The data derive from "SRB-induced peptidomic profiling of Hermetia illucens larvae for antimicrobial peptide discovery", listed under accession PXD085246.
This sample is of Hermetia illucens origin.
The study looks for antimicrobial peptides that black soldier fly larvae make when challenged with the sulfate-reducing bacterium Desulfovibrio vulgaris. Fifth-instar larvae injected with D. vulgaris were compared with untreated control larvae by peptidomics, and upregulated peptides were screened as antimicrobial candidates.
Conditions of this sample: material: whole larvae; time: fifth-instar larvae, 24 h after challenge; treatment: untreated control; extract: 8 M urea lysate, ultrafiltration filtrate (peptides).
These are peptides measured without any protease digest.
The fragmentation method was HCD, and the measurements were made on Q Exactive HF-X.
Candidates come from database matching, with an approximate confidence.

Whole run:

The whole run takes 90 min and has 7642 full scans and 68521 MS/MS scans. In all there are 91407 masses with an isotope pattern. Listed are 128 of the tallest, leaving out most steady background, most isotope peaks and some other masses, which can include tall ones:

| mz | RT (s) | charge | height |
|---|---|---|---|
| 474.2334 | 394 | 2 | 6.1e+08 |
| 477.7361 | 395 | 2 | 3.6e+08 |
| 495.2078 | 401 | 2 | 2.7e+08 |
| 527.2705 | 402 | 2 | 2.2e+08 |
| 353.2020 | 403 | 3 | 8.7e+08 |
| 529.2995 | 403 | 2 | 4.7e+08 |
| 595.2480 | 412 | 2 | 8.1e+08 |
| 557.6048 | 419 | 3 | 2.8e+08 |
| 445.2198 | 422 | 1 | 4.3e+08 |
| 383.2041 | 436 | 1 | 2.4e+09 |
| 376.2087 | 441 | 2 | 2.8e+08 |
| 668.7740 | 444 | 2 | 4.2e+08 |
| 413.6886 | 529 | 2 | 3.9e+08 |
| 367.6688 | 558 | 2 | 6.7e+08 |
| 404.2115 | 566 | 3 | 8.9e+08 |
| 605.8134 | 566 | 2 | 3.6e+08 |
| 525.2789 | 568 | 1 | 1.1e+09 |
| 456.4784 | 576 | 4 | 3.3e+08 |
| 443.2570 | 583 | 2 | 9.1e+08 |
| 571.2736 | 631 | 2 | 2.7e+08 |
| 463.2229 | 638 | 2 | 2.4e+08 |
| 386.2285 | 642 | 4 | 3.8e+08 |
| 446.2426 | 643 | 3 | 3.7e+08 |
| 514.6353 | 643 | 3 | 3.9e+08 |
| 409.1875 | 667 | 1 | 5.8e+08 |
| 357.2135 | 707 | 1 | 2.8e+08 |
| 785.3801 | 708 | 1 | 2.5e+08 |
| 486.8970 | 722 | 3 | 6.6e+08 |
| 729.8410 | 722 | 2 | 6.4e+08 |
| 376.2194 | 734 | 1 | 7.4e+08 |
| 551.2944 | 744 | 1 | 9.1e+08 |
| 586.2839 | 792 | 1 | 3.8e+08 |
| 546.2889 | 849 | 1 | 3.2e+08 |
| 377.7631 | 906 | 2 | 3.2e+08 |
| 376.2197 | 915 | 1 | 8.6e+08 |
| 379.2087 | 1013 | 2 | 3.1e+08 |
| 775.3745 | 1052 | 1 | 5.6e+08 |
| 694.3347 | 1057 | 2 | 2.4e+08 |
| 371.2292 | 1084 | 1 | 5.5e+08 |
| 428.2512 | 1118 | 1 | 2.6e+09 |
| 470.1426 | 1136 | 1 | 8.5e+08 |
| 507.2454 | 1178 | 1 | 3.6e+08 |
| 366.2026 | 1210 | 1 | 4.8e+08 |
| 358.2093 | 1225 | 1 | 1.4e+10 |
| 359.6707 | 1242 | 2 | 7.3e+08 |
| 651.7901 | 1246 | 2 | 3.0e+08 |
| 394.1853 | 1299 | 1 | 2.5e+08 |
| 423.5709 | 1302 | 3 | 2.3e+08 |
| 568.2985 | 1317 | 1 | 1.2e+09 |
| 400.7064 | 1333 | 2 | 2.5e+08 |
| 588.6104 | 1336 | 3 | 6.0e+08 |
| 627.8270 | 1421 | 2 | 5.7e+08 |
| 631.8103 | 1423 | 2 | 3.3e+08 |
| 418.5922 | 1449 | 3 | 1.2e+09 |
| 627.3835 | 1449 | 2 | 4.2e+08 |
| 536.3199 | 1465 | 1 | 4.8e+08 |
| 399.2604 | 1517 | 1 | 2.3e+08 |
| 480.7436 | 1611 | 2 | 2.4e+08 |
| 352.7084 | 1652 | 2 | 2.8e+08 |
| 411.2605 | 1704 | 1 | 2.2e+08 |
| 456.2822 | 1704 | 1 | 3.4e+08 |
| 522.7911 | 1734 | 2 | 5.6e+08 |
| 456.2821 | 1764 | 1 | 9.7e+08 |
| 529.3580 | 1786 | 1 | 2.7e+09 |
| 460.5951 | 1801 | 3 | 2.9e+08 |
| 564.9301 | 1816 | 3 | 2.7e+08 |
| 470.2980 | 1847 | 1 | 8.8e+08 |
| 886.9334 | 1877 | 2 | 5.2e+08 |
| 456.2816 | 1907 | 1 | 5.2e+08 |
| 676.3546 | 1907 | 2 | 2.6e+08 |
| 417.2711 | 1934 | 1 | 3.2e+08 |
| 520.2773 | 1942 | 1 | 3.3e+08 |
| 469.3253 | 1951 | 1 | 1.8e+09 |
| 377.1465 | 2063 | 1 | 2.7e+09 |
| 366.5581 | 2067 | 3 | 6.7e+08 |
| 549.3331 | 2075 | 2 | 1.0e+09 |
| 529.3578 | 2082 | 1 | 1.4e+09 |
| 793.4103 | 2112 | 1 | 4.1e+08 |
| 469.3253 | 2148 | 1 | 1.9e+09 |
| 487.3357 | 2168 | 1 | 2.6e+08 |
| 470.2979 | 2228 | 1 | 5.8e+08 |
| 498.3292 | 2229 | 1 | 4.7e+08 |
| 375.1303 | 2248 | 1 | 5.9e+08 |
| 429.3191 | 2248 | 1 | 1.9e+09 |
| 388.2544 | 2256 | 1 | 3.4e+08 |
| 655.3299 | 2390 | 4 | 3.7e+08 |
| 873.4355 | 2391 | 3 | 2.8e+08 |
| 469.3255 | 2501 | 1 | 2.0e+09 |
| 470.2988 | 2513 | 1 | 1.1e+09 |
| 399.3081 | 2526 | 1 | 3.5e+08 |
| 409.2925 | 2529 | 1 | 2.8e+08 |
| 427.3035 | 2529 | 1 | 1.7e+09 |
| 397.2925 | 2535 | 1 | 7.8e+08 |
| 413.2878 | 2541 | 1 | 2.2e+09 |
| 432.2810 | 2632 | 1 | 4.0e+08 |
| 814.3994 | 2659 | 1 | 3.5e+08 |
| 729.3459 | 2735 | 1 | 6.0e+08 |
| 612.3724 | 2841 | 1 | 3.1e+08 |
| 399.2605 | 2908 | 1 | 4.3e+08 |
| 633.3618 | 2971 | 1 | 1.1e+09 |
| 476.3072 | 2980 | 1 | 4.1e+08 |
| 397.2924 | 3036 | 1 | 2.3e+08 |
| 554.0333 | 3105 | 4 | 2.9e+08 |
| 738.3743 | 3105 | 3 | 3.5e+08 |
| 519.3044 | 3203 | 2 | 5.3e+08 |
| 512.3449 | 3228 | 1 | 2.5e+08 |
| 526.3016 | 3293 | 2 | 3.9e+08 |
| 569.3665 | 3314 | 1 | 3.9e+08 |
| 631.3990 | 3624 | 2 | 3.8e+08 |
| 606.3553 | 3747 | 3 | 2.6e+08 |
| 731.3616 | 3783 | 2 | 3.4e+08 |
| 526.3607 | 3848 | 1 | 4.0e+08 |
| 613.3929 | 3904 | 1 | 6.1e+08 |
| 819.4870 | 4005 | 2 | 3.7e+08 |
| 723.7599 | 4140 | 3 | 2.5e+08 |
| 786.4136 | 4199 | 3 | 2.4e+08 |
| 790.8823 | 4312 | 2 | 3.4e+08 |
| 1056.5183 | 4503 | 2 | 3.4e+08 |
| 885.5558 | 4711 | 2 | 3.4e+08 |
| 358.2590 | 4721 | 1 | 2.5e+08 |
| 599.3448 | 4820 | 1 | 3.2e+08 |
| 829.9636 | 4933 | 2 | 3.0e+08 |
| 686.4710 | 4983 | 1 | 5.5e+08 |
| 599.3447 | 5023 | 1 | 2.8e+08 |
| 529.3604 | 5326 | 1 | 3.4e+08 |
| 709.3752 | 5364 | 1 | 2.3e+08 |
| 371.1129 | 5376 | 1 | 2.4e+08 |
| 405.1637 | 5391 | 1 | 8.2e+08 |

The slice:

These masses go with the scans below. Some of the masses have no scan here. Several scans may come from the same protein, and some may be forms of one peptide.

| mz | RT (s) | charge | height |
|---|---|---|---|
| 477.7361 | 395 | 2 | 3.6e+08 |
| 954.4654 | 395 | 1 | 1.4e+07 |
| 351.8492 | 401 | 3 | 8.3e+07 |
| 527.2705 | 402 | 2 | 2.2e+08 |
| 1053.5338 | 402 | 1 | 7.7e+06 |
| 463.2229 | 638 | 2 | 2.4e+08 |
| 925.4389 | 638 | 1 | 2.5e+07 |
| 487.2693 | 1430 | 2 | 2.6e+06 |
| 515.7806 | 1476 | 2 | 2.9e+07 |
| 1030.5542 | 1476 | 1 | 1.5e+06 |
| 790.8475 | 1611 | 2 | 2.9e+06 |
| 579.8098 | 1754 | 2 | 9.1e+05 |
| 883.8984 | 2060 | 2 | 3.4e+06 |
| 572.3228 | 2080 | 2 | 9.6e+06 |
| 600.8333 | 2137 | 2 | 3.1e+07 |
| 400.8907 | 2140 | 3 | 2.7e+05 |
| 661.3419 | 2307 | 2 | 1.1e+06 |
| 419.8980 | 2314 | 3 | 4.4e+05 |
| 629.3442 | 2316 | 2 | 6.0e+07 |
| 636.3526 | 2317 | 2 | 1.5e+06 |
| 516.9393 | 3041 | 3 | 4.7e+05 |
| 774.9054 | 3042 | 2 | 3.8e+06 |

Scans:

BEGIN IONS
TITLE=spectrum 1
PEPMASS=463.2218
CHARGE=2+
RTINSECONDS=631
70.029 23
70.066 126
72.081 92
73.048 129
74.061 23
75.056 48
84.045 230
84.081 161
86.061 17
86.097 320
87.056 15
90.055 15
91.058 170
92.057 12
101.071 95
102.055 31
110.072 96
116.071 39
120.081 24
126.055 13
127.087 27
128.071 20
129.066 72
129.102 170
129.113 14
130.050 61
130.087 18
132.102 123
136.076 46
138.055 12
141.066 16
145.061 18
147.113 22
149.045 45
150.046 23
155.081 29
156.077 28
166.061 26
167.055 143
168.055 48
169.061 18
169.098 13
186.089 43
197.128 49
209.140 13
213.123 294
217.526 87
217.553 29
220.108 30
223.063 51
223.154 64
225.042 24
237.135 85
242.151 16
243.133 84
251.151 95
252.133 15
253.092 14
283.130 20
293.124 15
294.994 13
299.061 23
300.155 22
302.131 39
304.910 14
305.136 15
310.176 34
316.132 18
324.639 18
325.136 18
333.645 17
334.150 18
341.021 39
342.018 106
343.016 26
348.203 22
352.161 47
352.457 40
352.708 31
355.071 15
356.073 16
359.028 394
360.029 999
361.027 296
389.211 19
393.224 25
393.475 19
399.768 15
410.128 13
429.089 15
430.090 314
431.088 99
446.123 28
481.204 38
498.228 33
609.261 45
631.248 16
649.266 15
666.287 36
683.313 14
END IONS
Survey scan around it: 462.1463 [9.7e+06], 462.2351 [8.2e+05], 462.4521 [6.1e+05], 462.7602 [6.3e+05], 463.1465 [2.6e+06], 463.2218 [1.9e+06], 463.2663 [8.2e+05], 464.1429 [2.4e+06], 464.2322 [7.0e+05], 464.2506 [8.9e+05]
Interpretation: VHDEQGQL 99%
Assignments: 132.10 [y1], 237.14 [b2], 352.16 [b3], 481.20 [b4], 609.26 [b5], 305.14 [b5++], 666.29 [b6], 333.65 [b6++], 242.15 [y2-H2O], 243.13 [y2-NH3], 300.16 [y3-NH3], 334.15 [b3-H2O], 649.27 [b6-NH3], 324.64 [b6-H2O++], 325.14 [b6-NH3++], 209.14 [a2], 72.08 [imm(V)], 84.05 [imm(E-H2O)], 86.10 [imm(L/I)], 101.07 [imm(Q)], 102.06 [imm(E)], 110.07 [imm(H)]

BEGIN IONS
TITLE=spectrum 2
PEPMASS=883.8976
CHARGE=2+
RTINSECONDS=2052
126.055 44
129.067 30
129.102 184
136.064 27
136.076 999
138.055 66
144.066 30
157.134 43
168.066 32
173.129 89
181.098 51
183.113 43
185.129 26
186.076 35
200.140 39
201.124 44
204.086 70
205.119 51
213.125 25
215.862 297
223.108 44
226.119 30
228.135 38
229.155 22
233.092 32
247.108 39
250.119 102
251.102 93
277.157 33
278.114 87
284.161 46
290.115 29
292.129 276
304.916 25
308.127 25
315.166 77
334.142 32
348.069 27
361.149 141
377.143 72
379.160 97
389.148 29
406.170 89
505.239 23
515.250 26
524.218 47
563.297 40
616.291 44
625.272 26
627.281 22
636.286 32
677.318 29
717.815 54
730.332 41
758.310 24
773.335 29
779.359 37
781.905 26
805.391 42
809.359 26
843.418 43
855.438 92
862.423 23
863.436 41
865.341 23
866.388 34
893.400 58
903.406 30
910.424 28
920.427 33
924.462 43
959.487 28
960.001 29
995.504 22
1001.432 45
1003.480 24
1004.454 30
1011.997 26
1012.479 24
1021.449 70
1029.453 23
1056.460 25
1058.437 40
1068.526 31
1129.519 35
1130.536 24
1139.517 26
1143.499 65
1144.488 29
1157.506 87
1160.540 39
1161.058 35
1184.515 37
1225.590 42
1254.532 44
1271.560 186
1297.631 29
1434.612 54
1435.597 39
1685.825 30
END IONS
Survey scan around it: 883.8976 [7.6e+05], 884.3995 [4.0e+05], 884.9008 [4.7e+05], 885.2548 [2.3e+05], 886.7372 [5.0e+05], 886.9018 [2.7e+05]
Interpretation: GAYSYTDKDGVNYQVS 99%
Assignments: 205.12 [y2], 1225.59 [y11], 129.07 [b2], 292.13 [b3], 379.16 [b4], 758.31 [b7], 1001.43 [b9], 1058.44 [b10], 1157.51 [b11], 1271.56 [b12], 636.29 [b12++], 1434.61 [b13], 717.82 [b13++], 315.17 [y3-H2O], 361.15 [b4-H2O], 524.22 [b5-H2O], 625.27 [b6-H2O], 1139.52 [b11-H2O], 1254.53 [b12-NH3], 627.28 [b12-H2O++], 773.34 [b14-NH3++], 1129.52 [a11], 200.14 [internal QV-CO], 223.11 [internal YS-CO], 228.14 [internal QV], 233.09 [internal YS-H2O], 250.12 [internal NY-CO], 251.10 [internal YS], 278.11 [internal NY], 406.17 [internal NYQ], 505.24 [internal VNYQ], 136.08 [imm(Y)]

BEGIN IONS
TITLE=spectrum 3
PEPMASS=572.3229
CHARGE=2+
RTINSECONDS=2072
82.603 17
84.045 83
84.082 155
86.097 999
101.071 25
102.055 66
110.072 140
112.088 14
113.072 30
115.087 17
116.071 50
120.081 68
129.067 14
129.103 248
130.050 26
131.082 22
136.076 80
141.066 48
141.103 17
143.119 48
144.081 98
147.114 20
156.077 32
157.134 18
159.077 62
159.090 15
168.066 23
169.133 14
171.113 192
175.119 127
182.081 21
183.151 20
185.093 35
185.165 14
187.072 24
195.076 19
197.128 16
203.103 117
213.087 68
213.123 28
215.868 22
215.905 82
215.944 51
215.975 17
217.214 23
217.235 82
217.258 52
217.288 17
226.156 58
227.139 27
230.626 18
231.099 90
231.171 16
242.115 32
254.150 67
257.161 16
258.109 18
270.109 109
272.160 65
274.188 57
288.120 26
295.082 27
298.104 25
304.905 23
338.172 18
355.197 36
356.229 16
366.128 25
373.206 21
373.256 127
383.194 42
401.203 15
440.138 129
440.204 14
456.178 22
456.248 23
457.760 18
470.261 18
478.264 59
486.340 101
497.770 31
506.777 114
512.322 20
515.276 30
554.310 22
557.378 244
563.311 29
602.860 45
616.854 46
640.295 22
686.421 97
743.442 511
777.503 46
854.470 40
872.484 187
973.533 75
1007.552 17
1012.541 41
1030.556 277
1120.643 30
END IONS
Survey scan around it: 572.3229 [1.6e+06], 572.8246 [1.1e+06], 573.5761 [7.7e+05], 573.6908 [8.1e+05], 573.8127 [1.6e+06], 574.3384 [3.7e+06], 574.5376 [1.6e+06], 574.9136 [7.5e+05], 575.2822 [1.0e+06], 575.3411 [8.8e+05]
Interpretation: IGTEGEAIVVR 99%
Assignments: 175.12 [y1], 274.19 [y2], 373.26 [y3], 486.34 [y4], 557.38 [y5], 686.42 [y6], 743.44 [y7], 872.48 [y8], 973.53 [y9], 1030.56 [y10], 171.11 [b2], 272.16 [b3], 401.20 [b4], 257.16 [y2-NH3], 356.23 [y3-NH3], 854.47 [y8-H2O], 478.26 [y9-H2O++], 1012.54 [y10-H2O], 506.78 [y10-H2O++], 254.15 [b3-H2O], 383.19 [b4-H2O], 640.30 [b7-H2O], 143.12 [a2], 373.21 [a4], 131.08 [internal GT-CO], 141.07 [internal GT-H2O], 159.08 [internal GT], 187.07 [internal EG], 203.10 [internal TE-CO], 213.09 [internal TE-H2O], 231.10 [internal TE], 258.11 [internal GEA], 270.11 [internal GTE-H2O], 288.12 [internal GTE], 84.05 [imm(E-H2O)], 86.10 [imm(L/I)], 102.06 [imm(E)], 112.09 [imm(R-NH3)]

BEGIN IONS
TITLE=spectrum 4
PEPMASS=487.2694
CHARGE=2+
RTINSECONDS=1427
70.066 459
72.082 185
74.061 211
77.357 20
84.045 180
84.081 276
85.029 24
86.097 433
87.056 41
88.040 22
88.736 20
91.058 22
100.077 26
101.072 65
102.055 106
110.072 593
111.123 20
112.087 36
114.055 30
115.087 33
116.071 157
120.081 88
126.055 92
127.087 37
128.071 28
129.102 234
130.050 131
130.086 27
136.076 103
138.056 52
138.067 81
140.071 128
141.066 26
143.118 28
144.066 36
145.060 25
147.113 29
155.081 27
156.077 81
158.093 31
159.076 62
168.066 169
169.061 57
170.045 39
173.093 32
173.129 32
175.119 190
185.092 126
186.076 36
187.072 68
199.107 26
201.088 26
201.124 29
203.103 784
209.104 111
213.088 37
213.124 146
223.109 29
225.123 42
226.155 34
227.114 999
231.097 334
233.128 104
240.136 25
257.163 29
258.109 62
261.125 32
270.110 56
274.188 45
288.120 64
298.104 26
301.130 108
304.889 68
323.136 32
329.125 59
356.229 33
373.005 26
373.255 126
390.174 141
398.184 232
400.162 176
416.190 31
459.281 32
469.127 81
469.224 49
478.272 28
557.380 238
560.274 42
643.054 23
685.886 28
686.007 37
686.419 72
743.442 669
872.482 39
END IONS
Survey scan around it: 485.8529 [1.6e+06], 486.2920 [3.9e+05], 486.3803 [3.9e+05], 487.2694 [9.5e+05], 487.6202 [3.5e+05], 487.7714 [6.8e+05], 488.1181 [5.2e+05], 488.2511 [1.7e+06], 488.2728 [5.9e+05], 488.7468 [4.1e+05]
Compared with scan 3, the neutral mass is about 170.11 Da lighter. Shared peaks include scan 3's y1, y2, y3, y5, y6, y7 and y8. Shifted by that mass: that scan's b4 to 231.10 (b2 here).
Interpretation: TEGEAIVVR 99%
Assignments: 175.12 [y1], 274.19 [y2], 373.26 [y3], 557.38 [y5], 686.42 [y6], 743.44 [y7], 872.48 [y8], 231.10 [b2], 288.12 [b3], 158.09 [y1-NH3], 257.16 [y2-NH3], 356.23 [y3-NH3], 213.09 [b2-H2O], 270.11 [b3-H2O], 74.06 [a1], 203.10 [a2], 478.27 [parent-H2O++], 258.11 [internal GEA], 72.08 [imm(V)], 84.05 [imm(E-H2O)], 86.10 [imm(L/I)], 102.06 [imm(E)], 112.09 [imm(R-NH3)]

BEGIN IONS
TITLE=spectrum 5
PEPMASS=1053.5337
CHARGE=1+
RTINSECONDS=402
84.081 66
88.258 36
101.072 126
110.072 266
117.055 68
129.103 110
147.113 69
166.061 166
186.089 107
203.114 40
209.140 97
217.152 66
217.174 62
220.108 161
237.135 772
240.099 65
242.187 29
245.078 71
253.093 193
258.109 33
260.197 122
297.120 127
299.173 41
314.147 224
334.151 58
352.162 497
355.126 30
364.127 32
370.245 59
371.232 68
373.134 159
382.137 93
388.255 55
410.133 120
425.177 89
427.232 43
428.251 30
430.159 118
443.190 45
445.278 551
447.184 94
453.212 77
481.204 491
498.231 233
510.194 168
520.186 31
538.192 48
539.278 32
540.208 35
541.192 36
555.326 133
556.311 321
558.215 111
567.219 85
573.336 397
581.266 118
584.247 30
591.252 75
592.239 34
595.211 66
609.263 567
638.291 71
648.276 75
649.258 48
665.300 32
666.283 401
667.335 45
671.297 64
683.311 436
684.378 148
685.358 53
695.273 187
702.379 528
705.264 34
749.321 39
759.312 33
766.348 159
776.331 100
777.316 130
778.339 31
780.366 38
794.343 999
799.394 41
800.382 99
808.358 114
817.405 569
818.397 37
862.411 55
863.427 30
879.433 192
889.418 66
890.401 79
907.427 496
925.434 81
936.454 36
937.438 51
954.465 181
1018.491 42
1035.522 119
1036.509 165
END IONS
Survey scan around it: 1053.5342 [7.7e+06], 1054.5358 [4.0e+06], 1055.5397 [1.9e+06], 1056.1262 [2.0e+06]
Against scan 1, this peptide measures about 128.10 Da heavier. The peaks in common include scan 1's b2, b3, b4, b5 and b6. Moved by the same mass: that scan's y1 to 260.20 (y2 here).
Interpretation: VHDEQGQLK 99%
Assignments: 147.11 [y1], 260.20 [y2], 388.26 [y3], 445.28 [y4], 573.34 [y5], 702.38 [y6], 817.41 [y7], 954.47 [y8], 237.14 [b2], 352.16 [b3], 481.20 [b4], 609.26 [b5], 666.28 [b6], 794.34 [b7], 907.43 [b8], 129.10 [y1-H2O], 242.19 [y2-H2O], 370.25 [y3-H2O], 428.25 [y4-NH3], 556.31 [y5-NH3], 685.36 [y6-NH3], 799.39 [y7-H2O], 800.38 [y7-NH3], 936.45 [y8-H2O], 937.44 [y8-NH3], 591.25 [b5-H2O], 592.24 [b5-NH3], 648.28 [b6-H2O], 649.26 [b6-NH3], 776.33 [b7-H2O], 777.32 [b7-NH3], 889.42 [b8-H2O], 890.40 [b8-NH3], 209.14 [a2], 453.21 [a4], 581.27 [a5], 638.29 [a6], 766.35 [a7], 879.43 [a8], 1035.52 [parent-H2O], 1036.51 [parent-NH3], 186.09 [internal QG], 240.10 [internal EQ-H2O], 245.08 [internal DE], 253.09 [internal HD], 258.11 [internal EQ], 299.17 [internal GQL], 314.15 [internal QGQ], 355.13 [internal DEQ-H2O], 364.13 [internal HDE-H2O], 373.13 [internal DEQ], 382.14 [internal HDE], 427.23 [internal QGQL], 430.16 [internal DEQG], 443.19 [internal EQGQ], 510.19 [internal HDEQ], 84.08 [imm(K-NH3)], 101.07 [imm(Q)], 110.07 [imm(H)]

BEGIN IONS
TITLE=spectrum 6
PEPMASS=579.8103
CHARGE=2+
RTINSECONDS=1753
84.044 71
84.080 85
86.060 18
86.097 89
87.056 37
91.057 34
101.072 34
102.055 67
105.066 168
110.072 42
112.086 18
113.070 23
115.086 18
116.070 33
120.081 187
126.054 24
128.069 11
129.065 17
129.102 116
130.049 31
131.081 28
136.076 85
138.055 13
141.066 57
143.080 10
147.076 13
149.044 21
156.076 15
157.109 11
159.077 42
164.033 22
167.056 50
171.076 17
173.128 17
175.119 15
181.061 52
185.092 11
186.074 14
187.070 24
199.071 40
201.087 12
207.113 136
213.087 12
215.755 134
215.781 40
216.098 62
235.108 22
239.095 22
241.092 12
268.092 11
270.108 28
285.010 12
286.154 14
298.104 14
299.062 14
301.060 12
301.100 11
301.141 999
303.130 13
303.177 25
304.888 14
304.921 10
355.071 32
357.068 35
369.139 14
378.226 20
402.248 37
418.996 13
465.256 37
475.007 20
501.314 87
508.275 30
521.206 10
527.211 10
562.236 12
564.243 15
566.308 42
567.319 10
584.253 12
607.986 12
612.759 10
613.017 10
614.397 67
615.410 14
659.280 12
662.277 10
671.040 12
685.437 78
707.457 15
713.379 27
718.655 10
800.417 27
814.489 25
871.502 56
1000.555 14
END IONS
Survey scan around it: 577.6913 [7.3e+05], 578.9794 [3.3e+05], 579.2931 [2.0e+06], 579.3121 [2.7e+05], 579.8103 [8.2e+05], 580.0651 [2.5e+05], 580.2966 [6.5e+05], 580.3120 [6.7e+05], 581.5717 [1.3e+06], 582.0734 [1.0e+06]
Interpretation: GTEGEAIVVRGA 99%
Assignments: 147.08 [y2], 303.18 [y3], 402.25 [y4], 501.31 [y5], 614.40 [y6], 685.44 [y7], 814.49 [y8], 871.50 [y9], 1000.56 [y10], 159.08 [b2], 129.07 [y2-H2O], 286.15 [y3-NH3], 141.07 [b2-H2O], 270.11 [b3-H2O], 527.21 [b6-H2O], 131.08 [a2], 84.04 [imm(E-H2O)], 86.10 [imm(L/I)], 102.06 [imm(E)], 112.09 [imm(R-NH3)]

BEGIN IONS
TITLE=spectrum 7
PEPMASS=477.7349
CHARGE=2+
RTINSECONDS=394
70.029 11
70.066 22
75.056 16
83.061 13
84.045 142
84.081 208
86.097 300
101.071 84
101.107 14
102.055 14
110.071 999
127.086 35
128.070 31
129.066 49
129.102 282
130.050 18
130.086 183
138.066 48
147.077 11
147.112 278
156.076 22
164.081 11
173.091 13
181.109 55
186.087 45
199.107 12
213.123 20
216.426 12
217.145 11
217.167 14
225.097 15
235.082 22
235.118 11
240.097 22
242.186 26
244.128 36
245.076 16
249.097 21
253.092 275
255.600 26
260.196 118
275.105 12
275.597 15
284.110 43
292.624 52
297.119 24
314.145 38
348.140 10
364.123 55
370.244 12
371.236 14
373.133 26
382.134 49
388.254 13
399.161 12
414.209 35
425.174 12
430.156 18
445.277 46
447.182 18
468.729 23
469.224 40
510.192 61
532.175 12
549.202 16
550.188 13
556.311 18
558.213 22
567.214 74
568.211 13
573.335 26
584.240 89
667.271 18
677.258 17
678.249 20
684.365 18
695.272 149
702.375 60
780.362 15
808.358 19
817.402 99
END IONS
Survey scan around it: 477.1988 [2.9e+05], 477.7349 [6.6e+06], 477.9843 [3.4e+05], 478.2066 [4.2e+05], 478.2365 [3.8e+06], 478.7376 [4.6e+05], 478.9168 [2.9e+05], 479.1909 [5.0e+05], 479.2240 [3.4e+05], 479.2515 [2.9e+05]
Against scan 5, the neutral mass is about 99.07 Da lighter. The peaks in common include that scan's y1, y2, y3, y4, y5, y6 and y7. Moved by the same mass: scan 5's b3 to 253.09 (b2 here), b4 to 382.13 (b3 here), b5 to 510.19 (b4 here), b6 to 567.21 (b5 here), b7 to 695.27 (b6 here).
Interpretation: HDEQGQLK 99%
Assignments: 147.11 [y1], 260.20 [y2], 388.25 [y3], 445.28 [y4], 573.34 [y5], 702.38 [y6], 817.40 [y7], 253.09 [b2], 382.13 [b3], 510.19 [b4], 255.60 [b4++], 567.21 [b5], 284.11 [b5++], 695.27 [b6], 348.14 [b6++], 808.36 [b7], 129.10 [y1-H2O], 130.09 [y1-NH3], 242.19 [y2-H2O], 370.24 [y3-H2O], 556.31 [y5-NH3], 684.37 [y6-H2O], 235.08 [b2-H2O], 364.12 [b3-H2O], 549.20 [b5-H2O], 550.19 [b5-NH3], 275.11 [b5-H2O++], 275.60 [b5-NH3++], 677.26 [b6-H2O], 678.25 [b6-NH3], 225.10 [a2], 780.36 [a7], 468.73 [parent-H2O++], 469.22 [parent-NH3++], 186.09 [internal QG], 245.08 [internal DE], 314.15 [internal QGQ], 373.13 [internal DEQ], 430.16 [internal DEQG], 84.05 [imm(E-H2O)], 84.08 [imm(K-NH3)], 86.10 [imm(L/I)], 101.07 [imm(Q)], 101.11 [imm(K)], 102.06 [imm(E)], 110.07 [imm(H)]

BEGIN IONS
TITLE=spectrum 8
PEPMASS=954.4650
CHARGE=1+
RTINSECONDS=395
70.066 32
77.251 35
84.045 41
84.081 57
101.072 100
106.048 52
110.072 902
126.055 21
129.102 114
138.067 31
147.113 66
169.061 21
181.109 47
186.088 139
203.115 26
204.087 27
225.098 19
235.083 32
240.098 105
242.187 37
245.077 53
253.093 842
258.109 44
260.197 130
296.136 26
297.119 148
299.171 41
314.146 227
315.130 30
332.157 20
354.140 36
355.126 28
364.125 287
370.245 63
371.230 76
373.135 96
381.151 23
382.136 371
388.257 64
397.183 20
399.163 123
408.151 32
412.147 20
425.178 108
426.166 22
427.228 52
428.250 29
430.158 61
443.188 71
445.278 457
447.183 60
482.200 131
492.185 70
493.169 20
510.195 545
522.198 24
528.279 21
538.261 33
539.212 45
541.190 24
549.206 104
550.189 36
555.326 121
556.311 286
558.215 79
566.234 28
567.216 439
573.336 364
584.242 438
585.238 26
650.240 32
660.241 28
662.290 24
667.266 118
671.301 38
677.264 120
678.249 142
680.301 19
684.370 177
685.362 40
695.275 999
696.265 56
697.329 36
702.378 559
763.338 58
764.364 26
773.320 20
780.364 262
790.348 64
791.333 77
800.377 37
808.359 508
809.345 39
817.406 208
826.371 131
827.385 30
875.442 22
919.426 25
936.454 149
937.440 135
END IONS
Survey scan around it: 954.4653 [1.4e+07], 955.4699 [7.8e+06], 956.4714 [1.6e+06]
Same neutral mass as scan 7, in a different charge state and at about the same time. Recurring here: scan 7's b7, y1, y2, y3, y4, y5, y6 and y7.
Interpretation: HDEQGQLK 99%
Assignments: 147.11 [y1], 260.20 [y2], 388.26 [y3], 445.28 [y4], 573.34 [y5], 702.38 [y6], 817.41 [y7], 253.09 [b2], 382.14 [b3], 510.20 [b4], 567.22 [b5], 695.28 [b6], 808.36 [b7], 129.10 [y1-H2O], 242.19 [y2-H2O], 370.25 [y3-H2O], 428.25 [y4-NH3], 556.31 [y5-NH3], 684.37 [y6-H2O], 800.38 [y7-NH3], 492.19 [b4-H2O], 493.17 [b4-NH3], 549.21 [b5-H2O], 550.19 [b5-NH3], 677.26 [b6-H2O], 678.25 [b6-NH3], 790.35 [b7-H2O], 791.33 [b7-NH3], 225.10 [a2], 354.14 [a3], 482.20 [a4], 780.36 [a7], 936.45 [parent-H2O], 937.44 [parent-NH3], 186.09 [internal QG], 240.10 [internal EQ-H2O], 245.08 [internal DE], 258.11 [internal EQ], 297.12 [internal EQG-H2O], 299.17 [internal GQL], 314.15 [internal QGQ], 315.13 [internal EQG], 355.13 [internal DEQ-H2O], 373.14 [internal DEQ], 427.23 [internal QGQL], 430.16 [internal DEQG], 443.19 [internal EQGQ], 84.05 [imm(E-H2O)], 84.08 [imm(K-NH3)], 101.07 [imm(Q)], 110.07 [imm(H)]

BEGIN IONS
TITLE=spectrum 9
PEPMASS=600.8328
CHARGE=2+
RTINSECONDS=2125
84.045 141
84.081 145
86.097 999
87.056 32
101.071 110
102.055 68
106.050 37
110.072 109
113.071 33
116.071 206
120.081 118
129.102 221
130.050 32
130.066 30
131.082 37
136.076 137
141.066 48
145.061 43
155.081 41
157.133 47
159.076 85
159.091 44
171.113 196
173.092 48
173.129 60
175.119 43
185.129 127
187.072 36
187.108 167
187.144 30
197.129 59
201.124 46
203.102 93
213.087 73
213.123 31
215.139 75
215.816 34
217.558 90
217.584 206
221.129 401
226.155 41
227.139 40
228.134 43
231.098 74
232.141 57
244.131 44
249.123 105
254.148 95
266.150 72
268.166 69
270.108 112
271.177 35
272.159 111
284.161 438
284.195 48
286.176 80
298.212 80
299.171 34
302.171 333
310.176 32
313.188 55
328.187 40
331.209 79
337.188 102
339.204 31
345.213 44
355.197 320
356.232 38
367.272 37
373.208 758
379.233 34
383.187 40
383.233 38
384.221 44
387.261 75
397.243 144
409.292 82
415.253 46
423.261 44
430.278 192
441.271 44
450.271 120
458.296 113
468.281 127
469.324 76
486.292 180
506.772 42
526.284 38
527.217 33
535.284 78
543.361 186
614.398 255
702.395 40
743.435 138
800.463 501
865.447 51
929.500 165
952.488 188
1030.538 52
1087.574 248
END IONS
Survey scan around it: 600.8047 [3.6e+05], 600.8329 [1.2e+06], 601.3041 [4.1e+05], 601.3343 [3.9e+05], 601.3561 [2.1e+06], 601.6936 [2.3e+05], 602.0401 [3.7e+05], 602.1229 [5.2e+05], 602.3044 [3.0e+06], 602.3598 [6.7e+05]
Compared with scan 3, this peptide measures about 57.02 Da heavier. The peaks in common include scan 3's b2 and b3. Moved by the same mass: that scan's y1 to 232.14 (y2 here), y2 to 331.21 (y3 here), y3 to 430.28 (y4 here), y4 to 543.36 (y5 here), y5 to 614.40 (y6 here).
Interpretation: IGTEGEAIVVRG 99%
Assignments: 232.14 [y2], 331.21 [y3], 430.28 [y4], 543.36 [y5], 614.40 [y6], 743.44 [y7], 800.46 [y8], 929.50 [y9], 1087.57 [y11], 171.11 [b2], 272.16 [b3], 506.77 [y10-H2O++], 535.28 [y11-H2O++], 254.15 [b3-H2O], 284.20 [internal AIV], 84.05 [imm(E-H2O)], 86.10 [imm(L/I)], 102.06 [imm(E)]

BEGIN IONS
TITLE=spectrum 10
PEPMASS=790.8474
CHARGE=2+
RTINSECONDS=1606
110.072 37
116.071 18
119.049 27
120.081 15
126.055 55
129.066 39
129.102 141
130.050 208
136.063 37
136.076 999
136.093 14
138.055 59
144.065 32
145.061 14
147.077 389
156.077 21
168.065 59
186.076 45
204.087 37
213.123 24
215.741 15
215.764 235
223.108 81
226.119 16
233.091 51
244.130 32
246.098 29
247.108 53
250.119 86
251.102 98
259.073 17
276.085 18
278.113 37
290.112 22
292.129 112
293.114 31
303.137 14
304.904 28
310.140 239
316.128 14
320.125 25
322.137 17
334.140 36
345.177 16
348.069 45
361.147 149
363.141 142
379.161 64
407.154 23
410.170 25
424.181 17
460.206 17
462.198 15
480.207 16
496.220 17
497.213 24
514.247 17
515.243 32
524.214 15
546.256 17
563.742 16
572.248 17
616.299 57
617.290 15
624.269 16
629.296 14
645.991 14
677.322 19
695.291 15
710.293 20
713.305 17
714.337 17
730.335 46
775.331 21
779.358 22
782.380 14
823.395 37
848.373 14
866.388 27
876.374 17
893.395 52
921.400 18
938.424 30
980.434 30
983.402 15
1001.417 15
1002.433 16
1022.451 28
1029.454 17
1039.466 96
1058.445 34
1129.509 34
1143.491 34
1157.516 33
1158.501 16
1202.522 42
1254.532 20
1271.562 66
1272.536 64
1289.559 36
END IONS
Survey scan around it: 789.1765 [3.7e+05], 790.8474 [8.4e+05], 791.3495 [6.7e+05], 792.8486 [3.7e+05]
Relative to scan 2, the neutral mass is about 186.10 Da lighter. Shared peaks include that scan's b2, b3, b4, b9, b10, b11 and b12. Shifted by that mass: scan 2's y11 to 1039.47 (y9 here).
Interpretation: GAYSYTDKDGVNYQ 99%
Assignments: 147.08 [y1], 310.14 [y2], 424.18 [y3], 695.29 [y6], 823.40 [y7], 938.42 [y8], 1039.47 [y9], 1202.52 [y10], 1289.56 [y11], 129.07 [b2], 292.13 [b3], 379.16 [b4], 1001.42 [b9], 1058.45 [b10], 1157.52 [b11], 1271.56 [b12], 130.05 [y1-NH3], 293.11 [y2-NH3], 407.15 [y3-NH3], 921.40 [y8-NH3], 1022.45 [y9-NH3], 1272.54 [y11-NH3], 361.15 [b4-H2O], 524.21 [b5-H2O], 983.40 [b9-H2O], 1254.53 [b12-NH3], 1129.51 [a11], 223.11 [internal YS-CO], 233.09 [internal YS-H2O], 244.13 [internal DK], 250.12 [internal NY-CO], 251.10 [internal YS], 278.11 [internal NY], 322.14 [internal AYS], 345.18 [internal TDK], 460.21 [internal TDKD], 136.08 [imm(Y)]

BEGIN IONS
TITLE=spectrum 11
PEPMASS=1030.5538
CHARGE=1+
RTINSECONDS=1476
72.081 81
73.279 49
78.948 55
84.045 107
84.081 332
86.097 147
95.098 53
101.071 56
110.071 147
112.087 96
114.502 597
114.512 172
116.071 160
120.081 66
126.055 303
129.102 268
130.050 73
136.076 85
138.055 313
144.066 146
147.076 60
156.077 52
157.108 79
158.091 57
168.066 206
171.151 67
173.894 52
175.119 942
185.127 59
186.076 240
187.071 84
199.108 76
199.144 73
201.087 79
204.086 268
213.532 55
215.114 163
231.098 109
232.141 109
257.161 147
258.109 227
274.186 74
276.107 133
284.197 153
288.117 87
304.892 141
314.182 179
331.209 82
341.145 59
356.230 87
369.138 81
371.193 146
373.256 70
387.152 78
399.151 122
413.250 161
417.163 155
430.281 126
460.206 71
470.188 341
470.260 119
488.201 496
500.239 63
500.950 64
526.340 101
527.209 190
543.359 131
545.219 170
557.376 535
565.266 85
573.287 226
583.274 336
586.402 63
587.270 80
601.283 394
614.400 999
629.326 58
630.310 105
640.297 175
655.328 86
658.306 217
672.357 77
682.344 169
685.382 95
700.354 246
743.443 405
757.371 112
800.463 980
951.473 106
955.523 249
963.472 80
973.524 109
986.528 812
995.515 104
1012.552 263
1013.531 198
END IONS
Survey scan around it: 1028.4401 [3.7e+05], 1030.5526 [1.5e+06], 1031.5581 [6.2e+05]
Compared with scan 4, this peptide measures about 57.02 Da heavier. Shared peaks include that scan's b2 and b3. Moved by the same mass: scan 4's y1 to 232.14 (y2 here), y2 to 331.21 (y3 here), y3 to 430.28 (y4 here), y5 to 614.40 (y6 here), y6 to 743.44 (y7 here).
Interpretation: TEGEAIVVRG 99%
Assignments: 232.14 [y2], 331.21 [y3], 430.28 [y4], 543.36 [y5], 614.40 [y6], 743.44 [y7], 800.46 [y8], 231.10 [b2], 288.12 [b3], 417.16 [b4], 488.20 [b5], 601.28 [b6], 700.35 [b7], 955.52 [b9], 526.34 [y5-NH3], 470.19 [b5-H2O], 583.27 [b6-H2O], 682.34 [b7-H2O], 460.21 [a5], 573.29 [a6], 672.36 [a7], 1012.55 [parent-H2O], 1013.53 [parent-NH3], 258.11 [internal GEA], 284.20 [internal AIV], 371.19 [internal GEAI], 387.15 [internal EGEA], 72.08 [imm(V)], 84.05 [imm(E-H2O)], 86.10 [imm(L/I)], 112.09 [imm(R-NH3)]

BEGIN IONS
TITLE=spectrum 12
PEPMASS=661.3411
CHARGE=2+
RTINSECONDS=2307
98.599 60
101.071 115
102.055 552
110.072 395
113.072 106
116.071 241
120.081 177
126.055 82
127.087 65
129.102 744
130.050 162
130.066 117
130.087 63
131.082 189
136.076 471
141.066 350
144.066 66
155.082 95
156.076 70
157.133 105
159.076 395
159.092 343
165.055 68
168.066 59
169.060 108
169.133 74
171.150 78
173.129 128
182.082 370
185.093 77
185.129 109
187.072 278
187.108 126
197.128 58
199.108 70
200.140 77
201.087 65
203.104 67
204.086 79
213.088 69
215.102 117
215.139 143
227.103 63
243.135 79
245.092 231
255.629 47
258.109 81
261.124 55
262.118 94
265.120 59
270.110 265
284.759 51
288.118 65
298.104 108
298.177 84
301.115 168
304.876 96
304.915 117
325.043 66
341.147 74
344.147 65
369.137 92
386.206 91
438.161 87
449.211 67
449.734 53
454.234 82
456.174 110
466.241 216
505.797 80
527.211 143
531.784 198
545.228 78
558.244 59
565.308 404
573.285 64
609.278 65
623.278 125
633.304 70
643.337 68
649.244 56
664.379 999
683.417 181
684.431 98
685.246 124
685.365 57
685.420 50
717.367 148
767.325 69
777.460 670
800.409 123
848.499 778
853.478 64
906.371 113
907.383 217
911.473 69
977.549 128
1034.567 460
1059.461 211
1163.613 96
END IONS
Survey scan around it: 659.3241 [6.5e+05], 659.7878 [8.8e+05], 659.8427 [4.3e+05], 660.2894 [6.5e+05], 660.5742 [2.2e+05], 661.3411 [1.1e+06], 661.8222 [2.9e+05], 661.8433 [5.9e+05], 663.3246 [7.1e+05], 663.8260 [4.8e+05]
Against scan 6, the neutral mass is about 163.06 Da heavier. Recurring here: scan 6's b2. Moved by the same mass: scan 6's y3 to 466.24 (y4 here), y4 to 565.31 (y5 here), y5 to 664.38 (y6 here), y6 to 777.46 (y7 here), y7 to 848.50 (y8 here).
Interpretation: GTEGEAIVVRGAY 99%
Assignments: 182.08 [y1], 466.24 [y4], 565.31 [y5], 664.38 [y6], 777.46 [y7], 848.50 [y8], 977.55 [y9], 1034.57 [y10], 1163.61 [y11], 159.08 [b2], 288.12 [b3], 545.23 [b6], 449.21 [y4-NH3], 141.07 [b2-H2O], 270.11 [b3-H2O], 456.17 [b5-H2O], 527.21 [b6-H2O], 131.08 [a2], 258.11 [internal GEA], 102.06 [imm(E)], 136.08 [imm(Y)]

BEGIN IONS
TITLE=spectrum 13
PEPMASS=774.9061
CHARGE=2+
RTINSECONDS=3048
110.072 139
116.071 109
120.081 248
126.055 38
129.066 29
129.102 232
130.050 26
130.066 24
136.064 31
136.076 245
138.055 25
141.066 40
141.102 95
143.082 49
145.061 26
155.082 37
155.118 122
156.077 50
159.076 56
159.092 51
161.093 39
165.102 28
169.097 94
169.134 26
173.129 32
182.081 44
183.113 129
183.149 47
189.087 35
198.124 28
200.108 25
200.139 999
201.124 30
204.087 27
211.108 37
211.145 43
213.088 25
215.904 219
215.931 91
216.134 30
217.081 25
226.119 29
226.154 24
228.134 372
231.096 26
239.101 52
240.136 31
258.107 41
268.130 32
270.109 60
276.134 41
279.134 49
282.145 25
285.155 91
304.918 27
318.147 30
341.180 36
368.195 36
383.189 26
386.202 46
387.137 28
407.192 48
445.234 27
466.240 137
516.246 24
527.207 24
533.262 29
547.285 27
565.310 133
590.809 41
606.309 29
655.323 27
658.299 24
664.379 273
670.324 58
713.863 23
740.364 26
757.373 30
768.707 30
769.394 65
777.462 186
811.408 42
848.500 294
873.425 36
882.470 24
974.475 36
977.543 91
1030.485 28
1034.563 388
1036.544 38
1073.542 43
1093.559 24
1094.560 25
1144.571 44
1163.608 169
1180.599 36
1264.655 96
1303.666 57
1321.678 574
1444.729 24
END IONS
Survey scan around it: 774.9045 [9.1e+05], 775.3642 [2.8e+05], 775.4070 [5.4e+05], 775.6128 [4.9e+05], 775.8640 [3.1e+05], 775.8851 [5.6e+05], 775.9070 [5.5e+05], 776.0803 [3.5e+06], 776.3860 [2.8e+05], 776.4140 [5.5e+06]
Against scan 12, the neutral mass is about 227.13 Da heavier. The peaks in common include scan 12's y4, y5, y6, y7, y8, y9, y10 and y11. Moved by the same mass: scan 12's b2 to 386.20 (b4 here).
Interpretation: NIGTEGEAIVVRGAY 99%
Assignments: 182.08 [y1], 466.24 [y4], 565.31 [y5], 664.38 [y6], 777.46 [y7], 848.50 [y8], 977.54 [y9], 1034.56 [y10], 1163.61 [y11], 1264.66 [y12], 1321.68 [y13], 228.13 [b2], 285.16 [b3], 386.20 [b4], 1303.67 [y13-H2O], 211.11 [b2-NH3], 268.13 [b3-NH3], 368.20 [b4-H2O], 200.14 [a2], 129.07 [internal GA], 141.07 [internal GT-H2O], 159.08 [internal GT], 213.09 [internal TE-H2O], 231.10 [internal TE], 258.11 [internal GEA], 136.08 [imm(Y)]

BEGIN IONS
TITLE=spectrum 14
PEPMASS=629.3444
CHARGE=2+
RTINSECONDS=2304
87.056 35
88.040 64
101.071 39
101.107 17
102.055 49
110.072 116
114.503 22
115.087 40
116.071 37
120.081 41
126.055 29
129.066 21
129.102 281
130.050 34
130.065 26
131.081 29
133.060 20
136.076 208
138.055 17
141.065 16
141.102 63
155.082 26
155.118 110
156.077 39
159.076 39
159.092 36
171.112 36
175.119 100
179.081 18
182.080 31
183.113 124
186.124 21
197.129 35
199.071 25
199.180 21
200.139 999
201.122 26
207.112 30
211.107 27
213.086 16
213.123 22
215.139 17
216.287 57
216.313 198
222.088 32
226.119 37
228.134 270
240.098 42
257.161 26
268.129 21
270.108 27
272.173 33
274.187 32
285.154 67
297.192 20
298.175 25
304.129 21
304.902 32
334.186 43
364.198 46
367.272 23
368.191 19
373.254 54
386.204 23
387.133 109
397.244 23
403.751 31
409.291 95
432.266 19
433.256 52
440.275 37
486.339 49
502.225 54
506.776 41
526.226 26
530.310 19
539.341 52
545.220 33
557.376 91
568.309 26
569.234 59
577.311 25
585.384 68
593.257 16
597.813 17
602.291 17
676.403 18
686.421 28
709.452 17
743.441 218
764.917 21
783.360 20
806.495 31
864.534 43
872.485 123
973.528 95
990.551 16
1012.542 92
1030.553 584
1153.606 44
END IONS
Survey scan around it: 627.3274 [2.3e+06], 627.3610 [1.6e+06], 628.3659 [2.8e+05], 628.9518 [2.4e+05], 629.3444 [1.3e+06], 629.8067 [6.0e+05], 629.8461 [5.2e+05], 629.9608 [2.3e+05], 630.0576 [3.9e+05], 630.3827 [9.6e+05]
Compared with scan 3, the neutral mass is about 114.04 Da heavier. The peaks in common include that scan's y3, y4, y5, y6, y7, y8, y9 and y10. Moved by the same mass: that scan's b2 to 285.15 (b3 here), b3 to 386.20 (b4 here).
Interpretation: NIGTEGEAIVVR 99%
Assignments: 175.12 [y1], 274.19 [y2], 373.25 [y3], 486.34 [y4], 557.38 [y5], 686.42 [y6], 743.44 [y7], 872.49 [y8], 973.53 [y9], 1030.55 [y10], 228.13 [b2], 285.15 [b3], 386.20 [b4], 1012.54 [y10-H2O], 506.78 [y10-H2O++], 211.11 [b2-NH3], 268.13 [b3-NH3], 368.19 [b4-H2O], 87.06 [a1], 200.14 [a2], 257.16 [a3], 131.08 [internal GT-CO], 141.07 [internal GT-H2O], 159.08 [internal GT], 171.11 [internal IG], 102.06 [imm(E)]

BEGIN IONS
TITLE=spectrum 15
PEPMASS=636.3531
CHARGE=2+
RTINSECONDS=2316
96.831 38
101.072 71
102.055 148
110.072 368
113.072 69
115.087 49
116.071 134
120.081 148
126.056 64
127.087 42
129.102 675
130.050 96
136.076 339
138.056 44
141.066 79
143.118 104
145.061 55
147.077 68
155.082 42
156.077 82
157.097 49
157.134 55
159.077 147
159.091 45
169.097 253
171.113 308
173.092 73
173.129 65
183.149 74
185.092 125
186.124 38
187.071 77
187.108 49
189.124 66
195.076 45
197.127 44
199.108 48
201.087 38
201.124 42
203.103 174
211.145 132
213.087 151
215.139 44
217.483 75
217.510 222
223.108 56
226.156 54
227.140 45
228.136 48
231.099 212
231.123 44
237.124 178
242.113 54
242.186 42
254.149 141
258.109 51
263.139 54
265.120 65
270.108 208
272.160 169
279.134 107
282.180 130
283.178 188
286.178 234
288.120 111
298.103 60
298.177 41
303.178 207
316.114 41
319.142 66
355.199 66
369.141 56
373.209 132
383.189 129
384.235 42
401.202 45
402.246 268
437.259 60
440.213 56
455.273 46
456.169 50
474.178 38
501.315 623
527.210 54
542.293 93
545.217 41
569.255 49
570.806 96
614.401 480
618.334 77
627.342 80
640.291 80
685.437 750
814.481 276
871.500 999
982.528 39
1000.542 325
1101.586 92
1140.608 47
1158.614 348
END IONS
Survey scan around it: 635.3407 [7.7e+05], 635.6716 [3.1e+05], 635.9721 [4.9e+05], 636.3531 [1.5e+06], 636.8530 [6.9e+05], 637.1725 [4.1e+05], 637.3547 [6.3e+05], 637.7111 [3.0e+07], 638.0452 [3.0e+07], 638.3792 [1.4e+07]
Against scan 9, the neutral mass is about 71.04 Da heavier. The peaks in common include scan 9's b2 and b3. Moved by the same mass: scan 9's y2 to 303.18 (y3 here), y3 to 402.25 (y4 here), y4 to 501.32 (y5 here), y5 to 614.40 (y6 here), y6 to 685.44 (y7 here).
Interpretation: IGTEGEAIVVRGA 99%
Assignments: 147.08 [y2], 303.18 [y3], 402.25 [y4], 501.32 [y5], 614.40 [y6], 685.44 [y7], 814.48 [y8], 871.50 [y9], 1000.54 [y10], 1101.59 [y11], 1158.61 [y12], 171.11 [b2], 272.16 [b3], 401.20 [b4], 384.24 [y4-H2O], 982.53 [y10-H2O], 542.29 [y11-H2O++], 1140.61 [y12-H2O], 570.81 [y12-H2O++], 254.15 [b3-H2O], 383.19 [b4-H2O], 440.21 [b5-H2O], 569.26 [b6-H2O], 640.29 [b7-H2O], 143.12 [a2], 373.21 [a4], 627.34 [parent-H2O++], 141.07 [internal GT-H2O], 159.08 [internal GT], 173.09 [internal EA-CO], 187.07 [internal EG], 201.09 [internal EA], 203.10 [internal TE-CO], 213.09 [internal TE-H2O], 231.10 [internal TE], 258.11 [internal GEA], 270.11 [internal GTE-H2O], 288.12 [internal GTE], 298.10 [internal EGE-H2O], 316.11 [internal EGE], 102.06 [imm(E)]

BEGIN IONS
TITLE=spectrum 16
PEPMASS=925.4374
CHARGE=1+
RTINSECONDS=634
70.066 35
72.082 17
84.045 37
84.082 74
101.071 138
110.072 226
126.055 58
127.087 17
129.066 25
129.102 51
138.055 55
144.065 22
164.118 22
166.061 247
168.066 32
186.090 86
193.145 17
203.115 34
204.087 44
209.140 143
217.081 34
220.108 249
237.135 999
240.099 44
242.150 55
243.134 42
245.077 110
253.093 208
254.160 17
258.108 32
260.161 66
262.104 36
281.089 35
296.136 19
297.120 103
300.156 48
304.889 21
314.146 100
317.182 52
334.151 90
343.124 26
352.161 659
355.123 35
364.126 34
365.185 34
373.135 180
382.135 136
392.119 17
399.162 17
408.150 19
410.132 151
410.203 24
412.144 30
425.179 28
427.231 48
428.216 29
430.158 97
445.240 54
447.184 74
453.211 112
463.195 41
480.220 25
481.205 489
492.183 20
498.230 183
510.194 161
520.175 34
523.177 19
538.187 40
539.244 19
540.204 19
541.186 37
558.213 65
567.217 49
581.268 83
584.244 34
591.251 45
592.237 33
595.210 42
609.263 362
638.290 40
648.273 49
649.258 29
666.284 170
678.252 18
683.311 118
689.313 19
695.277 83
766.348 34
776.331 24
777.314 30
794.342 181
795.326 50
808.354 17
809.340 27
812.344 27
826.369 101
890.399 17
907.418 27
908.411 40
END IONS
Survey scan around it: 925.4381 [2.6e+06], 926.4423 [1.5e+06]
The same neutral mass as scan 1, in a different charge state and at about the same time. Shared peaks include that scan's b2, b3, b4, b5 and b6.
Interpretation: VHDEQGQL 99%
Assignments: 260.16 [y2], 317.18 [y3], 445.24 [y4], 689.31 [y6], 826.37 [y7], 237.14 [b2], 352.16 [b3], 481.21 [b4], 609.26 [b5], 666.28 [b6], 794.34 [b7], 242.15 [y2-H2O], 427.23 [y4-H2O], 428.22 [y4-NH3], 808.35 [y7-H2O], 809.34 [y7-NH3], 463.20 [b4-H2O], 591.25 [b5-H2O], 592.24 [b5-NH3], 648.27 [b6-H2O], 649.26 [b6-NH3], 776.33 [b7-H2O], 777.31 [b7-NH3], 209.14 [a2], 453.21 [a4], 581.27 [a5], 638.29 [a6], 766.35 [a7], 908.41 [parent-NH3], 217.08 [internal DE-CO], 240.10 [internal EQ-H2O], 245.08 [internal DE], 253.09 [internal HD], 258.11 [internal EQ], 314.15 [internal QGQ], 355.12 [internal DEQ-H2O], 364.13 [internal HDE-H2O], 373.14 [internal DEQ], 382.14 [internal HDE], 430.16 [internal DEQG], 510.19 [internal HDEQ], 72.08 [imm(V)], 84.05 [imm(E-H2O)], 101.07 [imm(Q)], 110.07 [imm(H)]

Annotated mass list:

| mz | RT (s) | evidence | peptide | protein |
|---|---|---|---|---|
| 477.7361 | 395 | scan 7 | HDEQGQLK | Uncharacterized protein (A0A7R8UMF6) |
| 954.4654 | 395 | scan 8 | HDEQGQLK | Uncharacterized protein (A0A7R8UMF6) |
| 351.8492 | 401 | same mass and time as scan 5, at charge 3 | VHDEQGQLK | Uncharacterized protein (A0A7R8UMF6) |
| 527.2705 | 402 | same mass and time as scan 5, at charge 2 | VHDEQGQLK | Uncharacterized protein (A0A7R8UMF6) |
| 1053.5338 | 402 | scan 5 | VHDEQGQLK | Uncharacterized protein (A0A7R8UMF6) |
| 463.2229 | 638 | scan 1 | VHDEQGQL | Uncharacterized protein (A0A7R8UMF6) |
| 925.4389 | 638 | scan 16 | VHDEQGQL | Uncharacterized protein (A0A7R8UMF6) |
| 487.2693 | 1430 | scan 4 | TEGEAIVVR | Uncharacterized protein (A0A7R8UMF6) |
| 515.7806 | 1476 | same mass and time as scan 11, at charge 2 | TEGEAIVVRG | Uncharacterized protein (A0A7R8UMF6) |
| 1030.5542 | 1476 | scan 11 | TEGEAIVVRG | Uncharacterized protein (A0A7R8UMF6) |
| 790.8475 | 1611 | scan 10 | GAYSYTDKDGVNYQ | Uncharacterized protein (A0A7R8UMF6) |
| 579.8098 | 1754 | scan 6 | GTEGEAIVVRGA | Uncharacterized protein (A0A7R8UMF6) |
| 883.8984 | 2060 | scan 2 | GAYSYTDKDGVNYQVS | Uncharacterized protein (A0A7R8UMF6) |
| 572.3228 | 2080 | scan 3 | IGTEGEAIVVR | Uncharacterized protein (A0A7R8UMF6) |
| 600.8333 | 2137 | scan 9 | IGTEGEAIVVRG | Uncharacterized protein (A0A7R8UMF6) |
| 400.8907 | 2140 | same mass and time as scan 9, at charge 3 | IGTEGEAIVVRG | Uncharacterized protein (A0A7R8UMF6) |
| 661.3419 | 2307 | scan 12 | GTEGEAIVVRGAY | Uncharacterized protein (A0A7R8UMF6) |
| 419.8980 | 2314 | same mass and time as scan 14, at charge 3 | NIGTEGEAIVVR | Uncharacterized protein (A0A7R8UMF6) |
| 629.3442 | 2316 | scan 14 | NIGTEGEAIVVR | Uncharacterized protein (A0A7R8UMF6) |
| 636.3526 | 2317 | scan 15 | IGTEGEAIVVRGA | Uncharacterized protein (A0A7R8UMF6) |
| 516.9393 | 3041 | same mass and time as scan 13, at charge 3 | NIGTEGEAIVVRGAY | Uncharacterized protein (A0A7R8UMF6) |
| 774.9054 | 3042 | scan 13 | NIGTEGEAIVVRGAY | Uncharacterized protein (A0A7R8UMF6) |

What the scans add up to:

- Scans 1, 2, 3, 4, 5, 6, 7, 8, 9, 10, 11, 12, 13, 14, 15 and 16: 14 peptides of Uncharacterized protein (HERILL_LOCUS6160, A0A7R8UMF6). These scans cover residues 51-87 of its 104 residues.